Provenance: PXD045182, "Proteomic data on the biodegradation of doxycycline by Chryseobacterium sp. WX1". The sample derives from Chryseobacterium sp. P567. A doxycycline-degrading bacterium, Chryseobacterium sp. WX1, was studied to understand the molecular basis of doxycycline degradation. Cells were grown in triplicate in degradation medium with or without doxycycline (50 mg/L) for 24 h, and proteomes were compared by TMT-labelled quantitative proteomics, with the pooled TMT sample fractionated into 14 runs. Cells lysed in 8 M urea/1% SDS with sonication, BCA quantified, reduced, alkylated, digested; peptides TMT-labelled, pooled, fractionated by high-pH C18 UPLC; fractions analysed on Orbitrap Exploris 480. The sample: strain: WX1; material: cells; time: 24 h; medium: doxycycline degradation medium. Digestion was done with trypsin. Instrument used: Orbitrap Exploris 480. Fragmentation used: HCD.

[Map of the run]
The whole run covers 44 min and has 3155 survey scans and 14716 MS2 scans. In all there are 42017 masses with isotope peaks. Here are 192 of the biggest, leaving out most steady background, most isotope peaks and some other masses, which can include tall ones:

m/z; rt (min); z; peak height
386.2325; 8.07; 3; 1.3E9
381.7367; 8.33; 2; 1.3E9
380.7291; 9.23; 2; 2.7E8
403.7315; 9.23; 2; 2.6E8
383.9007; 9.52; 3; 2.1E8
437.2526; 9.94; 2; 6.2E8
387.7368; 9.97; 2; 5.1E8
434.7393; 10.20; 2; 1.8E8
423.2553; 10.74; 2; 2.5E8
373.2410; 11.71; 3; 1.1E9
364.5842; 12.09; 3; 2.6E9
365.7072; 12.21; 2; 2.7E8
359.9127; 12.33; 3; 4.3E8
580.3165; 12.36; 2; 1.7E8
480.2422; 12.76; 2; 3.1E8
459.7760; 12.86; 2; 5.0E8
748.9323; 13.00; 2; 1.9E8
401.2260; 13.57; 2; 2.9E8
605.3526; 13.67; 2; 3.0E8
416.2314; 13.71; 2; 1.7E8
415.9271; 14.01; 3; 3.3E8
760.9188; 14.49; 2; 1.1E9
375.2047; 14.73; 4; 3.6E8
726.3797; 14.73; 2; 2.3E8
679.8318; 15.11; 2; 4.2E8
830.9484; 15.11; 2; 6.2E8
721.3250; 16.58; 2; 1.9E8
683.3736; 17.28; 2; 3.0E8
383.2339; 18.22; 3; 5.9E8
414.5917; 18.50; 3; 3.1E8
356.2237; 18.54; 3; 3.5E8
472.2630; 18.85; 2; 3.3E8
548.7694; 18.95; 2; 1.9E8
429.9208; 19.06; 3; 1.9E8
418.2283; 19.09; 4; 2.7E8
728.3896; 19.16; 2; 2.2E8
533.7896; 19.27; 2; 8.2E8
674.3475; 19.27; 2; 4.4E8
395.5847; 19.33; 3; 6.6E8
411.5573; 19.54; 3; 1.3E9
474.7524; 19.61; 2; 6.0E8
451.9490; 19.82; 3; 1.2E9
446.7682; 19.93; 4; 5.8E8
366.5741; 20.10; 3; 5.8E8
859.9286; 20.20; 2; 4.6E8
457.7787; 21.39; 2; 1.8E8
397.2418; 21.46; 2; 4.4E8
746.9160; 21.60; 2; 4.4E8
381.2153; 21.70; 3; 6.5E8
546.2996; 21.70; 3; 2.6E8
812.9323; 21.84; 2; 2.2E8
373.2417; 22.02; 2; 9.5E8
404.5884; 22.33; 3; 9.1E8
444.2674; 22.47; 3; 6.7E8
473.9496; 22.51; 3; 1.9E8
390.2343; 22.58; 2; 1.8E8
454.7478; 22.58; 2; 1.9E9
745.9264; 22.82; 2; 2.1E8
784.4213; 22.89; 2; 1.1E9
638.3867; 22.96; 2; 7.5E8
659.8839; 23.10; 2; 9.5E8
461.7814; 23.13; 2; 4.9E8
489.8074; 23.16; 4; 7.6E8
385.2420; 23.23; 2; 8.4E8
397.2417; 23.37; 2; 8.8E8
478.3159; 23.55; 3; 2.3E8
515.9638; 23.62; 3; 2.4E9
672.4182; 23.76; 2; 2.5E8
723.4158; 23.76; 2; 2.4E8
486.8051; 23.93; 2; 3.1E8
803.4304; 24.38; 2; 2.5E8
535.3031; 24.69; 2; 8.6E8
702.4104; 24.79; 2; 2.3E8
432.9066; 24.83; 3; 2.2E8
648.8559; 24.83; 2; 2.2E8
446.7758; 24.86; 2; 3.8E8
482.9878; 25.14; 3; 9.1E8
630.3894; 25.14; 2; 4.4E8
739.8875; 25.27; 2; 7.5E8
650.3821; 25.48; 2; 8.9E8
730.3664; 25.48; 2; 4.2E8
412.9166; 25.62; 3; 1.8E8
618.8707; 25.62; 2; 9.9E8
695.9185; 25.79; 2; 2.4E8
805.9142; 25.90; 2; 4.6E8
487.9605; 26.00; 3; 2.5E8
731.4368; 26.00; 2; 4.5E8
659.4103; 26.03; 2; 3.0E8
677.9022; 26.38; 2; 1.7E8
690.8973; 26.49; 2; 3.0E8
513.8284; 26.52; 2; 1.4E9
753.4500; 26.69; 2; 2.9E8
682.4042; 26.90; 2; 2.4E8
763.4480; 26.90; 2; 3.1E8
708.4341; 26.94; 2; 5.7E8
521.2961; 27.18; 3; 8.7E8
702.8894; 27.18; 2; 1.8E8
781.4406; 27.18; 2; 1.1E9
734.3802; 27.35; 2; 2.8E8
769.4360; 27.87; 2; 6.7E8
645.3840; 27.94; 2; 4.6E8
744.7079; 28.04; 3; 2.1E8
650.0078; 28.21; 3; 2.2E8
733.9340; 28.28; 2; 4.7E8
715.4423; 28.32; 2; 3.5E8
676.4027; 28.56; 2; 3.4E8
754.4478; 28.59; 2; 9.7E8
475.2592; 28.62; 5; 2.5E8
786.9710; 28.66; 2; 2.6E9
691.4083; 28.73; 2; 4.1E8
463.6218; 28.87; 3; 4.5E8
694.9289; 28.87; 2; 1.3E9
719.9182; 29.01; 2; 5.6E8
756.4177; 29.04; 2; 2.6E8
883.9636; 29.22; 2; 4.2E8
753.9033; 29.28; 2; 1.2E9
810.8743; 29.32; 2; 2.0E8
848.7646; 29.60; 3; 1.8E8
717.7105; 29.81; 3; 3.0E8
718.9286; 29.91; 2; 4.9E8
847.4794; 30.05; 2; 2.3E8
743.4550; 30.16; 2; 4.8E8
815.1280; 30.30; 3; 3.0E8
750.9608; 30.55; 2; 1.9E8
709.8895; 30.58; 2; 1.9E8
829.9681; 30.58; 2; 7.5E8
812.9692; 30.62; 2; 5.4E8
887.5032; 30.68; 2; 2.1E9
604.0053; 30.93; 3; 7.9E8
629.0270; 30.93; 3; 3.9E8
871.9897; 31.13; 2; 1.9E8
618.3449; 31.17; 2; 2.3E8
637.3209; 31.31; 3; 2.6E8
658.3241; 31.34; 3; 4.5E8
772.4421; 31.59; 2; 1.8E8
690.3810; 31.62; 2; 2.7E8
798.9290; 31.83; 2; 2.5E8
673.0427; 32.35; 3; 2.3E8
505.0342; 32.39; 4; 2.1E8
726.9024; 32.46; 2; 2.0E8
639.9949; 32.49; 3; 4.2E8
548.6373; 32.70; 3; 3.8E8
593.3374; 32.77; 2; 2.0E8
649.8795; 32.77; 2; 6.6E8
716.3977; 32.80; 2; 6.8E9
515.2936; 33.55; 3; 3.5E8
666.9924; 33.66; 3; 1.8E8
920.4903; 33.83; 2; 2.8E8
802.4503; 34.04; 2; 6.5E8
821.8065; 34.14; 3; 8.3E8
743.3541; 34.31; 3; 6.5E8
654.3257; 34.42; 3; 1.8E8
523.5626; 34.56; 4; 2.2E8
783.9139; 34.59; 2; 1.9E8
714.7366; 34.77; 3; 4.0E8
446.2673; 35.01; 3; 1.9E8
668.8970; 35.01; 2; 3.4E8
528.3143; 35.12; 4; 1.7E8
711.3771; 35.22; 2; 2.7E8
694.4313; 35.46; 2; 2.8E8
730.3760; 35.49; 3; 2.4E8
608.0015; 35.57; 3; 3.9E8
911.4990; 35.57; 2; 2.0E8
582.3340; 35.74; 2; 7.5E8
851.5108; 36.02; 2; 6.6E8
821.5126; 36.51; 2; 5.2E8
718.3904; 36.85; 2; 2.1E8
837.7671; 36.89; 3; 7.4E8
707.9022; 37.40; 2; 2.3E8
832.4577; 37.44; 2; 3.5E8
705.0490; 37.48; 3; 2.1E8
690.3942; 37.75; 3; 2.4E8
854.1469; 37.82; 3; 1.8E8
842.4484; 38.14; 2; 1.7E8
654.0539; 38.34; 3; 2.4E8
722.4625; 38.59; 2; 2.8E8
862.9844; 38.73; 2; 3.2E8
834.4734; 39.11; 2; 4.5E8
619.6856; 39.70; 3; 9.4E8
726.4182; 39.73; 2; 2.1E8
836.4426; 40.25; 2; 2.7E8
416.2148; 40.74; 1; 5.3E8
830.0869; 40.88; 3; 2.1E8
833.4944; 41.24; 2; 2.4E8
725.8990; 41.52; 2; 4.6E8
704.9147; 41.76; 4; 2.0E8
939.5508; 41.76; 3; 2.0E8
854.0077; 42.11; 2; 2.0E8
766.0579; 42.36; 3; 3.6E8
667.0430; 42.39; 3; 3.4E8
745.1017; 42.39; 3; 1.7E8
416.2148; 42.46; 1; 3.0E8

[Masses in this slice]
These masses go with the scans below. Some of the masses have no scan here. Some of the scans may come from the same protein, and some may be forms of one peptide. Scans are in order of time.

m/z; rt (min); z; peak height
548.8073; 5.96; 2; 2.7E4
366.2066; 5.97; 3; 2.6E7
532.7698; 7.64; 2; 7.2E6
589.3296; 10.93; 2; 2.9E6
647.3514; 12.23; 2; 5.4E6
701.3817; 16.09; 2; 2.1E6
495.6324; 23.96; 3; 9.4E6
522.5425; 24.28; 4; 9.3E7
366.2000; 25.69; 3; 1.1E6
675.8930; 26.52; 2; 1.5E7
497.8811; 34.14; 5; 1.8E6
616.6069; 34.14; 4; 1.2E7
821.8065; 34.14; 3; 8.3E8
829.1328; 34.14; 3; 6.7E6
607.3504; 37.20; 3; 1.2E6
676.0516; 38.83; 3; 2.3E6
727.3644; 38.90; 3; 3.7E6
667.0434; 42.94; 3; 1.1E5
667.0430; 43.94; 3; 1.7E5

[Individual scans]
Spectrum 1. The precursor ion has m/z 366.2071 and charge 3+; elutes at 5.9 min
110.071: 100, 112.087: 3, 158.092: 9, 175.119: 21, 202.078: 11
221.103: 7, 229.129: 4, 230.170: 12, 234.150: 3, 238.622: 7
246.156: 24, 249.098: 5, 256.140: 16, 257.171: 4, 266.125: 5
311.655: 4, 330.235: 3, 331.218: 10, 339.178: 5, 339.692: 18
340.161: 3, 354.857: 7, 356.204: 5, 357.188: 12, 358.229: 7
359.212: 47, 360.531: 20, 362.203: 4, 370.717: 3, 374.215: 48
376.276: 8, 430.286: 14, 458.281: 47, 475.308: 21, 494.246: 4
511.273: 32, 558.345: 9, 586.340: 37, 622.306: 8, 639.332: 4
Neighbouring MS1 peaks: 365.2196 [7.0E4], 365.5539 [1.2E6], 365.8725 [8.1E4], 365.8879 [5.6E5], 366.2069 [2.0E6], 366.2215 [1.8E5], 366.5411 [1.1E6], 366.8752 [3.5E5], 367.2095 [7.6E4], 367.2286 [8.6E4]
Rank 1: (+229.16)-EVQHQAR
Probability: 99%
Protein: Glycosyltransferase (EU348_11395, A0A411DN08, Chryseobacterium indologenes)
Assigned peaks:
Imm-H	110.071
y3	374.215
b1	359.212
b2	458.281
b3	586.340
y4	511.273
y2	246.156
y1	175.119
p-NH3^3	360.531
y4^2	256.140
a2	430.286
whole tag	230.170
y3-NH3	357.188
a1	331.218
a3	558.345
y1-NH3	158.092
y5-NH3	622.306
internal QH	266.125
y3-H2O	356.204
y5	639.332
b4^2	362.203
y4-NH3	494.246
y2-NH3	229.129
y5-NH3^2	311.655
Imm-R-NH3	112.087

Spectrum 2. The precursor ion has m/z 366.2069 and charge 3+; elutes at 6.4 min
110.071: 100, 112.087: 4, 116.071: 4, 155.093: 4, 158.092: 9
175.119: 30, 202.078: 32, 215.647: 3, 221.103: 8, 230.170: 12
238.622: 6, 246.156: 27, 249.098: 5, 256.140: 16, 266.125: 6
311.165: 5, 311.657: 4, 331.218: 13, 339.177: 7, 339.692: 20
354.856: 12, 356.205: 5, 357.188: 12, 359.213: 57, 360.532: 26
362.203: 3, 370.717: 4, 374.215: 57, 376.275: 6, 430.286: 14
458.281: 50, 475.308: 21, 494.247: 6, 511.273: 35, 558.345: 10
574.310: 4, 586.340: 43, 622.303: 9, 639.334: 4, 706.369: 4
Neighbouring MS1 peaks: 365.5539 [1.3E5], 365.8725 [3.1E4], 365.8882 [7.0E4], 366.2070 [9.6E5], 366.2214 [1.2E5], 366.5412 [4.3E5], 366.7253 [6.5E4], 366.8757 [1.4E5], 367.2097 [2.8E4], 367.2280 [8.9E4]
The same precursor as scan 1. Shared peaks include scan 1's b3, b4^2, y1, y2, y3, y4, y4^2 and y5.
Rank 1: (+229.16)-EVQHQAR
Probability: 99%
Protein: Glycosyltransferase (EU348_11395, A0A411DN08, Chryseobacterium indologenes)
Assigned peaks:
Imm-H	110.071
y3	374.215
b1	359.213
b2	458.281
b3	586.340
y4	511.273
y1	175.119
y2	246.156
p-NH3^3	360.532
y4^2	256.140
a2	430.286
a1	331.218
whole tag	230.170
y3-NH3	357.188
a3	558.345
y1-NH3	158.092
y5-NH3	622.303
internal QH	266.125
y4-NH3	494.247
y3-H2O	356.205
Imm-R-NH3	112.087
b4-NH3	706.369
y5	639.334
y5-NH3^2	311.657
b4^2	362.203

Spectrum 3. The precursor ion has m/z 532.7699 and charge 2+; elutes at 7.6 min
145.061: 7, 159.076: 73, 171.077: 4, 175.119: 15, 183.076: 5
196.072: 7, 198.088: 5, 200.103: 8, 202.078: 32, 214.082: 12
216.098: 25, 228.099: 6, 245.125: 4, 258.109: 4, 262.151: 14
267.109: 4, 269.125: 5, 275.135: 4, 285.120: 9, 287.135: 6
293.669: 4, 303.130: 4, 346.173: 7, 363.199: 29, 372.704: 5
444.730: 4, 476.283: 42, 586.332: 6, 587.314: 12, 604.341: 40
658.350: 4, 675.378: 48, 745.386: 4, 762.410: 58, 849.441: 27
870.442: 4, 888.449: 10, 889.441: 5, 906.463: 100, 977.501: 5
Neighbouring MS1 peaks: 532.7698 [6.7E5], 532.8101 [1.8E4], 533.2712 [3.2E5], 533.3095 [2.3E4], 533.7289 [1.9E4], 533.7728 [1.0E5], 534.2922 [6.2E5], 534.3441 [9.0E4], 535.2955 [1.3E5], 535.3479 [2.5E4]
Rank 1: SAGSSAQLTSR
Probability: 99%
Protein: Large ribosomal subunit protein uL2 (rplB, A0A1N7MVM2, Chryseobacterium gambrini)
Assigned peaks:
y9	906.463
b2	159.076
y7	762.410
y6	675.378
y4	476.283
y5	604.341
y3	363.199
y8	849.441
b3	216.098
y1	175.119
y2	262.151
y5-NH3	587.314
y9-H2O	888.449
b4-H2O	285.120
internal AQ	200.103
internal GS	145.061
y3-NH3	346.173
internal SAQ	287.135
y5-H2O	586.332
y7-H2O^2	372.704
b3-H2O	198.088
y9-NH3	889.441
y10	977.501
internal SAQ-H2O	269.125
b4	303.130
y2-NH3	245.125
y9-H2O^2	444.730
y5-H2O^2	293.669
a4	275.135
y6-NH3	658.350
y7-NH3	745.386

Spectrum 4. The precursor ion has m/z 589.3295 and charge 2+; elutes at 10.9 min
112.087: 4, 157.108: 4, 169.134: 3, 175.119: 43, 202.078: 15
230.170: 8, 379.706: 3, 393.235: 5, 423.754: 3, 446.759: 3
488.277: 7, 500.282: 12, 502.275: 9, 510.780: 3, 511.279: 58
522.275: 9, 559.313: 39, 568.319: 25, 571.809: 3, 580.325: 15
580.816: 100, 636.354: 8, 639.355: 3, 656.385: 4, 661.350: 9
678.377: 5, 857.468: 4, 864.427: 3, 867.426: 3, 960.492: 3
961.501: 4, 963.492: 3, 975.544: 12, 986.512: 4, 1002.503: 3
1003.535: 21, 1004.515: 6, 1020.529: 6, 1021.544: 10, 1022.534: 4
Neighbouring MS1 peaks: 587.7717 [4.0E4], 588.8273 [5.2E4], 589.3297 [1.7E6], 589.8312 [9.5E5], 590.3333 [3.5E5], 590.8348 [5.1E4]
Rank 1: (+229.16)-YERPVER
Probability: 40%
Protein: Polyphosphate kinase (ppk1, A0A411DJF4, Chryseobacterium indologenes), if the peptide is right
Assigned peaks:
p-NH3^2	580.816
y1	175.119
b6	1003.535
p-H2O^2	580.325
a6	975.544
y4	500.282
b6^2	502.275
b2	522.275
b3-NH3	661.350
whole tag	230.170
b3	678.377
b1	393.235
b5-NH3	857.468
y5	656.385
b6-NH3	986.512
Imm-R-NH3	112.087
y1-H2O	157.108
b4-NH3^2	379.706
y5-NH3	639.355

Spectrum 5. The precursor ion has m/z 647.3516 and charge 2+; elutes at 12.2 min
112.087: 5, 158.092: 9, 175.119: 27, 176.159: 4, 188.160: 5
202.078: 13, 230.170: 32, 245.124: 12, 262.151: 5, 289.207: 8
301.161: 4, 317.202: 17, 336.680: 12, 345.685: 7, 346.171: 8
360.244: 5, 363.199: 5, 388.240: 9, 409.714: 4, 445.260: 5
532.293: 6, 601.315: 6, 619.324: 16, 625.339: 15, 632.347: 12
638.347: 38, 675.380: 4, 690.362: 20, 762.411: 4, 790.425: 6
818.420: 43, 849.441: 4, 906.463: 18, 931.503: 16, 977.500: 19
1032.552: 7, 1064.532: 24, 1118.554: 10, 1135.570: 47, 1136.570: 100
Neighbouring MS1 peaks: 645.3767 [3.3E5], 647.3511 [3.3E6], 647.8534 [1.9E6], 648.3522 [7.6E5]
Compared with scan 3, the neutral mass is about 229.16 Da heavier. Shared peaks include scan 3's y1, y2, y3, y6, y7, y8, y9 and y10. Moved by the same mass: that scan's b2 to 388.240, b3 to 445.260, b4 to 532.293.
Rank 1: (+229.16)-SAGSSAQLTSR
Probability: 99%
Protein: Large ribosomal subunit protein uL2 (rplB, A0A1N7MVM2, Chryseobacterium gambrini)
Assigned peaks:
b7	818.420
p-H2O^2	638.347
whole tag	230.170
y1	175.119
b6	690.362
y10	977.500
y9	906.463
b1	317.202
b5	619.324
b8	931.503
y2-NH3	245.124
b2	388.240
y1-NH3	158.092
a1	289.207
y3-NH3	346.171
b9	1032.552
b4	532.293
b5-H2O	601.315
a7	790.425
a2	360.244
y2	262.151
b3	445.260
y3	363.199
Imm-R-NH3	112.087
y6	675.380
y7	762.411
y8	849.441

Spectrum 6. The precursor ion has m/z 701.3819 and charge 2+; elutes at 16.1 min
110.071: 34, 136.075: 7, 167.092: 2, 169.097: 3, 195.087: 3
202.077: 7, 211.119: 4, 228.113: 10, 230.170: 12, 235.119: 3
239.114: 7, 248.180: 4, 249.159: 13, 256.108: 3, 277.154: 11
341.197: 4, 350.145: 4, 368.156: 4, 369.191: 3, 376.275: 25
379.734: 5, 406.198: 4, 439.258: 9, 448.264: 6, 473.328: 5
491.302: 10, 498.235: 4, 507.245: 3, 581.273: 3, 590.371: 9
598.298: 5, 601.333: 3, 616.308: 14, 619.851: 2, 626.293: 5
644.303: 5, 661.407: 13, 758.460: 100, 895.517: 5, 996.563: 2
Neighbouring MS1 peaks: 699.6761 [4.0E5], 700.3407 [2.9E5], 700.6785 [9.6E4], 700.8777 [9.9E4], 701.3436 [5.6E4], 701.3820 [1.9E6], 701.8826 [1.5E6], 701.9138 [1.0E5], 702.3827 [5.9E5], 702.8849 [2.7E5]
Rank 1: YLETHPAVDK(+229.16)
Probability: 99%
Protein: Cystathionine gamma-synthase (EG352_09805, A0AAD0YTK4, Chryseobacterium indologenes)
Assigned peaks:
y5	758.460
Imm-H	110.071
y1	376.275
a5	616.308
a2	249.159
y4	661.407
whole tag	230.170
b2	277.154
y2	491.302
y3	590.371
y6-H2O^2	439.258
Imm-Y	136.075
internal TH	239.114
y6^2	448.264
y5^2	379.734
b5-H2O	626.293
b5	644.303
y6	895.517
internal TH-CO	211.119
internal ETH	368.156
b3	406.198
internal ETH-H2O	350.145
internal HP	235.119
internal PA	169.097
b4	507.245
y9^2	619.851
y7	996.563

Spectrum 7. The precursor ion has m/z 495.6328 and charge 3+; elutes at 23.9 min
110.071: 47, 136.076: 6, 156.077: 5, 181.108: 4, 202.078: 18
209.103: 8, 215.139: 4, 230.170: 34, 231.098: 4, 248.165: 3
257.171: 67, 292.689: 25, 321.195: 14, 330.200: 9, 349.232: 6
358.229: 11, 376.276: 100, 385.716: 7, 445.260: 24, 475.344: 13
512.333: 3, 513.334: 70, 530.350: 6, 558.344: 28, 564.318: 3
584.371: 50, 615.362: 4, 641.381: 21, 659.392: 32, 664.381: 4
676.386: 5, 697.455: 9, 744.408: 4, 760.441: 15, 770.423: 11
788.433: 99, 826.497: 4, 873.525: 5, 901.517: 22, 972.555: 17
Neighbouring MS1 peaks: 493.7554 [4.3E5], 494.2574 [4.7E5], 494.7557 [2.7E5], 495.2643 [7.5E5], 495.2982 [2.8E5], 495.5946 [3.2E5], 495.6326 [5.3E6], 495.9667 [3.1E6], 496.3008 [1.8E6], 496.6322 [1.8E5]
Rank 1: (+229.16)-QSLTEIAHK(+229.16)
Probability: 99%
Protein: AraC family transcriptional regulator (EG352_19600, A0AAD1DXC9, Chryseobacterium indologenes)
Assigned peaks:
y1	376.276
b5	788.433
y2	513.334
y2^2	257.171
y3	584.371
Imm-H	110.071
whole tag	230.170
b4	659.392
b3	558.344
y3^2	292.689
b2	445.260
b6	901.517
b4-H2O	641.381
b7	972.555
a5	760.441
b5-H2O	770.423
b1	358.229
y4	697.455
internal AH	209.103
y4^2	349.232
a3	530.350
a6	873.525
y5	826.497
internal TE	231.098
internal LT	215.139
internal AH-CO	181.108

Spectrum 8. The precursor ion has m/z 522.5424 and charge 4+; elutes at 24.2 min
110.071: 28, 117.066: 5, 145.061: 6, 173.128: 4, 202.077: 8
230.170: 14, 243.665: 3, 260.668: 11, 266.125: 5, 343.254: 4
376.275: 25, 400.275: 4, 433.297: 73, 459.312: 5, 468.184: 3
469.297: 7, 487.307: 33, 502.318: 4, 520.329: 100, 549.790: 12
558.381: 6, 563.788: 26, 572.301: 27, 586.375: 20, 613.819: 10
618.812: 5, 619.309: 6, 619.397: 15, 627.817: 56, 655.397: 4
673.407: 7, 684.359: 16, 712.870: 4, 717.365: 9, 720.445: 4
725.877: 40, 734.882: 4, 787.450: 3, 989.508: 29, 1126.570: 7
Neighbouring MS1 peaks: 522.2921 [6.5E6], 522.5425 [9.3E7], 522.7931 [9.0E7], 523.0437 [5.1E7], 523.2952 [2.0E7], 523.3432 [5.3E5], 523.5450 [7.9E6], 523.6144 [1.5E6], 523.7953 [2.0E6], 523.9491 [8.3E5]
Rank 1: (+229.16)-IGSVSNSDHQLTVSGK(+229.16)
Probability: 99%
Protein: Large ribosomal subunit protein uL2 (rplB, A0A1N7MVM2, Chryseobacterium gambrini)
Assigned peaks:
y3	520.329
y2	433.297
b10^2	627.817
b12-H2O^2	725.877
b3	487.307
b8	989.508
Imm-H	110.071
b9^2	563.788
y1	376.275
b4	586.375
b11^2	684.359
y4	619.397
whole tag	230.170
y3^2	260.668
b5	673.407
b3-H2O	469.297
b9	1126.570
internal GS	145.061
b10-NH3^2	619.309
a4	558.381
internal HQ	266.125
internal GS-CO	117.066
b10-H2O^2	618.812
a3	459.312
b2	400.275
y5	720.445
b12^2	734.882
b1	343.254
y3-H2O	502.318
b5-H2O	655.397
b6	787.450
internal SDHQ	468.184

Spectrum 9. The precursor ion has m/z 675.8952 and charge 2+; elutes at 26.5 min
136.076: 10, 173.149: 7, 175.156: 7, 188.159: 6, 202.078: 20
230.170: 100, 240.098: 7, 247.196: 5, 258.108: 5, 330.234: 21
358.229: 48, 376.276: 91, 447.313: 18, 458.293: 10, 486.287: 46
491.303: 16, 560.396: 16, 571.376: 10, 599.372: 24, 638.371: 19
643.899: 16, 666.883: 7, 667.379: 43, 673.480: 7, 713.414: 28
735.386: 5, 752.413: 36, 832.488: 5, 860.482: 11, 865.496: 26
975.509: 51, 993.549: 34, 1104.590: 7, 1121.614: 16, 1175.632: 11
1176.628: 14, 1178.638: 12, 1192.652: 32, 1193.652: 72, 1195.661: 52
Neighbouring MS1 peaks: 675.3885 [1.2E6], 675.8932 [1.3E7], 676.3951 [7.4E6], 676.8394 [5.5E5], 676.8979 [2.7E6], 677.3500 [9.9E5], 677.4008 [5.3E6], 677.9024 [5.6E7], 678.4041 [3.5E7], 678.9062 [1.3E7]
Rank 1: (+229.16)-QQLNFDK(+229.16)
Probability: 99%
Protein: Polyphosphate kinase (ppk1, A0A411DJF4, Chryseobacterium indologenes)
Assigned peaks:
whole tag	230.170
y1	376.276
b6	975.509
b1	358.229
b2	486.287
p-NH3^2	667.379
y4	752.413
y6	993.549
b4	713.414
y5	865.496
b3	599.372
a1	330.234
y3	638.371
y2	491.303
b5	860.482
a2	458.293
a3	571.376
p-H2O^2	666.883
a5	832.488
y4-NH3	735.386

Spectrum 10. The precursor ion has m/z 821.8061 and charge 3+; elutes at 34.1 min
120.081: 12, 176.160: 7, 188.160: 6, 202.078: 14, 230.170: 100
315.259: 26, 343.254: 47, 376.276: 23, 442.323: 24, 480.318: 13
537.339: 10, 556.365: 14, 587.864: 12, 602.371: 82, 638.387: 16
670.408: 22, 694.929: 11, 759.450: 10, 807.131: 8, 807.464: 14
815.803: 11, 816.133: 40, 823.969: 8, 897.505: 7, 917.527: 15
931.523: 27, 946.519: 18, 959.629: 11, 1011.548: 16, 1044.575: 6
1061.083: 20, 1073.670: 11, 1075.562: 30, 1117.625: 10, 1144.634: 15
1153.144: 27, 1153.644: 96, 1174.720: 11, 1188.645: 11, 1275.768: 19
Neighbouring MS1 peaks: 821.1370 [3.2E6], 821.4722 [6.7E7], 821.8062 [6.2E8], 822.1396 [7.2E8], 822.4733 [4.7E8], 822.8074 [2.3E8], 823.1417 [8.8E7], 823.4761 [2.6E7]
Rank 1: (+229.16)-IVNNFEEITTNK(+229.16)PEK(+229.16)
Probability: 99%
Protein: Large ribosomal subunit protein uL2 (rplB, A0A1N7MVM2, Chryseobacterium gambrini)
Assigned peaks:
whole tag	230.170
y3	602.371
b1	343.254
p-NH3^3	816.133
b7	1075.562
b12^2	931.523
a1	315.259
b2	442.323
y1	376.276
b4	670.408
y14^2	1061.083
y7	1275.768
b6	946.519
y13^2	1011.548
y7^2	638.387
b3	556.365
y4^2	480.318
Imm-F	120.081
y6^2	587.864
y8^2	694.929
y6	1174.720
y5	1073.670
y4	959.629
p-H2O^3	815.803
b8	1188.645
y5^2	537.339
y9^2	759.450
y10^2	823.969
y11^2	897.505
b14^2	1044.575

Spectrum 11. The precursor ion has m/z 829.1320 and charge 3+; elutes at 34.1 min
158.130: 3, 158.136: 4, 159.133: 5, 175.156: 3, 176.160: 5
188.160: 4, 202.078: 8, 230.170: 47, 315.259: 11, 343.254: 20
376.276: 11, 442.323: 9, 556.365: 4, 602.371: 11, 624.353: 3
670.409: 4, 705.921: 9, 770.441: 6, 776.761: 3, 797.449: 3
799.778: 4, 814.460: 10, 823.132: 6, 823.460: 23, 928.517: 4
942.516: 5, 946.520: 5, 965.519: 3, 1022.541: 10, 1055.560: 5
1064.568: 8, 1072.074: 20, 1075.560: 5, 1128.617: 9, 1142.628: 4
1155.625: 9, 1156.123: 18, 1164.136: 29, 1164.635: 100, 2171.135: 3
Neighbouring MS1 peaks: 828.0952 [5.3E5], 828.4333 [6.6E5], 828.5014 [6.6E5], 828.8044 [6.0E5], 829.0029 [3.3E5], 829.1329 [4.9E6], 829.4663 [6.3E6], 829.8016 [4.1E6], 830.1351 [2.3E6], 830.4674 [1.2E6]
Relative to scan 10, the neutral mass is about 21.98 Da heavier. Shared peaks include scan 10's b1, b2, b3, b4, b6, b7 and y1. Moved by the same mass, divided by the ion's charge: scan 10's b14^2 to 1055.560, y3 to 624.353, y8^2 to 705.921, y9^2 to 770.441, y13^2 to 1022.541.
Rank 1: (+229.16)-IVNNFEEITTNK(+229.16)PEK(+229.16) with a sodium ion in place of a proton (+21.982 Da); the site is not settled
Probability: 90%
Protein: Large ribosomal subunit protein uL2 (rplB, A0A1N7MVM2, Chryseobacterium gambrini)
Assigned peaks:
whole tag	230.170
p-NH3^3	823.460
y14^2	1072.074
b1	343.254
a1	315.259
y1	376.276
y13^2	1022.541
y8^2	705.921
b2	442.323
p-H2O^3	823.132
y9^2	770.441
b14^2	1055.560
b6	946.520
b7	1075.560
b6-H2O	928.517
b4	670.409
b3	556.365
y12^2	965.519
y3	624.353

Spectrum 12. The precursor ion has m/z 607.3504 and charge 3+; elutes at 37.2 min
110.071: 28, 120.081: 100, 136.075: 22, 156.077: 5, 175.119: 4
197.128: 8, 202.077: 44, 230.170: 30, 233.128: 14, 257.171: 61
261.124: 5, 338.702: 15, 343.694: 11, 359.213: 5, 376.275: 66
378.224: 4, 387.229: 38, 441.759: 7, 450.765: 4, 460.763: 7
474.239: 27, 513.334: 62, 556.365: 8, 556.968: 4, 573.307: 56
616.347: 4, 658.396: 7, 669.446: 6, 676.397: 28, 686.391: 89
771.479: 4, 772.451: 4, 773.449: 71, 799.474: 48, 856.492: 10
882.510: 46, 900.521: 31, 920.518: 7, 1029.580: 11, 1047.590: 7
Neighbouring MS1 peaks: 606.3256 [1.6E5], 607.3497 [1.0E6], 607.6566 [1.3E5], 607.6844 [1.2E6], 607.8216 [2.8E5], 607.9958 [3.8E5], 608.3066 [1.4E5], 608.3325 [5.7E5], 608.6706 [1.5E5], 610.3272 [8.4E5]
Rank 1: (+229.16)-EDVLLTFPYHK(+229.16)
Probability: 99%
Protein: Polyphosphate kinase (ppk1, A0A411DJF4, Chryseobacterium indologenes)
Assigned peaks:
Imm-F	120.081
b4	686.391
y4	773.449
y1	376.275
y2	513.334
y2^2	257.171
b3	573.307
b5	799.474
b6-H2O	882.510
y4^2	387.229
b6	900.521
whole tag	230.170
Imm-H	110.071
y3	676.397
b2	474.239
Imm-Y	136.075
y3^2	338.702
internal PY-CO	233.128
b7-H2O	1029.580
y5	920.518
b7	1047.590
y5^2	460.763
a4	658.396
internal PY	261.124
b1	359.213
a5	771.479

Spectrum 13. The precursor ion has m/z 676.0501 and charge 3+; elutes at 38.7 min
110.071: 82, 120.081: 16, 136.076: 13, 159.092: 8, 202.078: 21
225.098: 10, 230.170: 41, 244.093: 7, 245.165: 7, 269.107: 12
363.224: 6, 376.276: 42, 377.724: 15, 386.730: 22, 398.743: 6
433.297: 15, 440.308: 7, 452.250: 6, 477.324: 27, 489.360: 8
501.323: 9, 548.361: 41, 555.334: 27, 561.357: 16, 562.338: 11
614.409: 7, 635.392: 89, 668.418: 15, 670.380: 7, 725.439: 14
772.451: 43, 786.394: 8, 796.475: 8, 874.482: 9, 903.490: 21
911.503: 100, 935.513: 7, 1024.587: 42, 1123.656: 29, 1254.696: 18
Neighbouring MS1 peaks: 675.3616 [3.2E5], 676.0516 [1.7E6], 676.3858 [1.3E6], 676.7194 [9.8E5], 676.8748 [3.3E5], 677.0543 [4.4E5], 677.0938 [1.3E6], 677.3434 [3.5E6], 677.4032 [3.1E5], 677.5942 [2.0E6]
Rank 1: (+229.16)-PIDLGADIVMHSATK(+229.16)
Probability: 99%
Protein: Cystathionine gamma-synthase (EG352_09805, A0AAD0YTK4, Chryseobacterium indologenes)
Assigned peaks:
b7	911.503
y4	635.392
Imm-H	110.071
y5	772.451
b8	1024.587
y1	376.276
whole tag	230.170
y3	548.361
b9	1123.656
b3	555.334
y2	477.324
y5^2	386.730
y6	903.490
b10	1254.696
b4	668.418
y5-H2O^2	377.724
b5	725.439
internal MH	269.107
internal HS	225.098
b6	796.475
internal GAD	244.093
b2	440.308
p-NH3^3	670.380
y6^2	452.250

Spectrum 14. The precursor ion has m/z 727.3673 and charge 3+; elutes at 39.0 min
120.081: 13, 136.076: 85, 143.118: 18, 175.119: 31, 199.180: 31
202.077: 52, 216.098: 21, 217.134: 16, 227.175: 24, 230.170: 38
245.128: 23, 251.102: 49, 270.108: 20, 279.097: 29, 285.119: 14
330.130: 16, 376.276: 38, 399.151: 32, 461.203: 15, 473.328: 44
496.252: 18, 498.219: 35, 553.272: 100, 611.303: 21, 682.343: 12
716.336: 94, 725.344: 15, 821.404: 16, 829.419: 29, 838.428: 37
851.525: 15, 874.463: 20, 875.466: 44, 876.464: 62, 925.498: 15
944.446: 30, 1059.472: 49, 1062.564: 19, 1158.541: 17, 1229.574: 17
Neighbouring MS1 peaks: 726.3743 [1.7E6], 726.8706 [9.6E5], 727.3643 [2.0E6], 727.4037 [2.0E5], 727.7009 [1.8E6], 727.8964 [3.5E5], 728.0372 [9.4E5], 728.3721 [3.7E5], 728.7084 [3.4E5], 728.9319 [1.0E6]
Rank 1: LLNPGDEVIAVDDLYGGTYR
Probability: 99%
Protein: Cystathionine gamma-synthase (EG352_09805, A0AAD0YTK4, Chryseobacterium indologenes)
Assigned peaks:
y5	553.272
y6	716.336
Imm-Y	136.076
y9	1059.472
b8	838.428
internal PGDEV	498.219
internal PGDE	399.151
a2	199.180
y1	175.119
y8	944.446
y7	829.419
b2	227.175
internal GGT	216.098
internal PGDEVI	611.303
internal PGD	270.108
y4	496.252
y11	1229.574
y10	1158.541
internal VDD	330.130
b8-NH3	821.404

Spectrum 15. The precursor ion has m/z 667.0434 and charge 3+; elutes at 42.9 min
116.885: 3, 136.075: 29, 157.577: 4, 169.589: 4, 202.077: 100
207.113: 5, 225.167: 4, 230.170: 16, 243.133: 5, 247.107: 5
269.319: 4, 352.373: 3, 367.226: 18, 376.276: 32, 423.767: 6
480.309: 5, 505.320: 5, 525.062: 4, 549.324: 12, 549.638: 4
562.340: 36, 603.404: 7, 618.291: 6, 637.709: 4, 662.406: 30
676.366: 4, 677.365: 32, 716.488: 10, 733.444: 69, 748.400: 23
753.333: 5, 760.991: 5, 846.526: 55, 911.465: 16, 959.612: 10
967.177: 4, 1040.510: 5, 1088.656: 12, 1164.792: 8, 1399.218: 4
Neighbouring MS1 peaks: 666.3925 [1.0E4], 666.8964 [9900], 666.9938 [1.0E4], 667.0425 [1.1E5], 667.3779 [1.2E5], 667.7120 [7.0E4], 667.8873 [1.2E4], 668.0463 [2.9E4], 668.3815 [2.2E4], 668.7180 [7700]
Rank 1: (+229.16)-TAFIALLEYADGEK(+229.16)
Probability: 99%
Protein: Large ribosomal subunit protein uL2 (rplB, A0A1N7MVM2, Chryseobacterium gambrini)
Assigned peaks:
b5	733.444
b6	846.526
y3	562.340
y1	376.276
y4	677.365
b4	662.406
Imm-Y	136.075
y5	748.400
y6	911.465
whole tag	230.170
b8	1088.656
b3	549.324
b7	959.612
internal LE	243.133
y7	1040.510
y2	505.320

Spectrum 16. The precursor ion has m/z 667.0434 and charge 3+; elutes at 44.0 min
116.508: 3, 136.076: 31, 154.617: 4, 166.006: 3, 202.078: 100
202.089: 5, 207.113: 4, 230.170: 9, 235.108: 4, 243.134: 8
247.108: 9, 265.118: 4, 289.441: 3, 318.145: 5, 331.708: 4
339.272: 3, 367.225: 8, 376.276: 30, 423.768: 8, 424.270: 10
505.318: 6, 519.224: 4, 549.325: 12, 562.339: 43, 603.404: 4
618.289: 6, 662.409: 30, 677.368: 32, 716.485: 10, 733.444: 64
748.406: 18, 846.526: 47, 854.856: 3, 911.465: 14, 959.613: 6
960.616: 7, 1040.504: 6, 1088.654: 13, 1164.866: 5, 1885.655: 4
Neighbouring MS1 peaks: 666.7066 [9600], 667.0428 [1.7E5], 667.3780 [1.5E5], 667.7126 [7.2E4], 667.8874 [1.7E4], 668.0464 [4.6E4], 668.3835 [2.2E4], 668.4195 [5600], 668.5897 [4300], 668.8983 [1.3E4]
Same precursor as scan 15. Shared peaks include scan 15's b8, y1, y2, y3, y4, y5, y6 and y7.
Rank 1: (+229.16)-TAFIALLEYADGEK(+229.16)
Probability: 99%
Protein: Large ribosomal subunit protein uL2 (rplB, A0A1N7MVM2, Chryseobacterium gambrini)
Assigned peaks:
b5	733.444
b6	846.526
y3	562.339
y4	677.368
Imm-Y	136.076
y1	376.276
b4	662.409
y5	748.406
y6	911.465
b8	1088.654
b3	549.325
whole tag	230.170
internal LE	243.134
b7 iso1	960.616
y2	505.318
b7	959.613
y7	1040.504
internal YA-CO	207.113
internal YA	235.108

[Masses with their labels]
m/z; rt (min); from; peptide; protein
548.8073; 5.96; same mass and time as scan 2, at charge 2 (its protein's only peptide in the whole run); (+229.16)-EVQHQAR; Glycosyltransferase (A0A411DN08) (rests on one peptide)
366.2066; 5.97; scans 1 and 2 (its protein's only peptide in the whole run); (+229.16)-EVQHQAR; Glycosyltransferase (A0A411DN08) (rests on one peptide)
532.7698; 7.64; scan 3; SAGSSAQLTSR; rplB
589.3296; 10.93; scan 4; (+229.16)-YERPVER (only a guess); ppk1, if the peptide is right
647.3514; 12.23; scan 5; (+229.16)-SAGSSAQLTSR; rplB
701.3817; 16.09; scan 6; YLETHPAVDK(+229.16); Cystathionine gamma-synthase (A0AAD0YTK4)
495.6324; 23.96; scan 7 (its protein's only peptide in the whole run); (+229.16)-QSLTEIAHK(+229.16); AraC family transcriptional regulator (A0AAD1DXC9) (rests on one peptide)
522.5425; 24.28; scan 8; (+229.16)-IGSVSNSDHQLTVSGK(+229.16); rplB
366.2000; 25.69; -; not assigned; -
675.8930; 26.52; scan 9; (+229.16)-QQLNFDK(+229.16); ppk1
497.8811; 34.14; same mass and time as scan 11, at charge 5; (+229.16)-IVNNFEEITTNK(+229.16)PEK(+229.16) with a sodium ion in place of a proton (+21.982 Da); the site is not settled; rplB
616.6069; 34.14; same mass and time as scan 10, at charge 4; (+229.16)-IVNNFEEITTNK(+229.16)PEK(+229.16); rplB
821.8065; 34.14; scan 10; (+229.16)-IVNNFEEITTNK(+229.16)PEK(+229.16); rplB
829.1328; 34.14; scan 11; (+229.16)-IVNNFEEITTNK(+229.16)PEK(+229.16) + a sodium ion in place of a proton (+21.982 Da) (site open); rplB
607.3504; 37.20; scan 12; (+229.16)-EDVLLTFPYHK(+229.16); ppk1
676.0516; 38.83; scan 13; (+229.16)-PIDLGADIVMHSATK(+229.16); Cystathionine gamma-synthase (A0AAD0YTK4)
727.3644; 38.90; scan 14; LLNPGDEVIAVDDLYGGTYR; Cystathionine gamma-synthase (A0AAD0YTK4)
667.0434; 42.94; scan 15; (+229.16)-TAFIALLEYADGEK(+229.16); rplB
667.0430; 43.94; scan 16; (+229.16)-TAFIALLEYADGEK(+229.16); rplB

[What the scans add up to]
- Scans 3, 5, 8, 10, 11, 15 and 16: 4 peptides of Large ribosomal subunit protein uL2 (rplB, A0A1N7MVM2, Chryseobacterium gambrini). These scans cover residues 17-31, 88-101, 157-167 and 192-207 of its 273 residues.
- Scans 6, 13 and 14: 3 peptides of Cystathionine gamma-synthase (EG352_09805, A0AAD0YTK4, Chryseobacterium indologenes). These scans cover residues 84-103, 181-195 and 262-271 of its 379 residues.
- Scans 9 and 12: 2 peptides of Polyphosphate kinase (ppk1, A0A411DJF4, Chryseobacterium indologenes). These scans cover residues 88-94 and 338-348 of its 690 residues. Scan 4 may belong here too.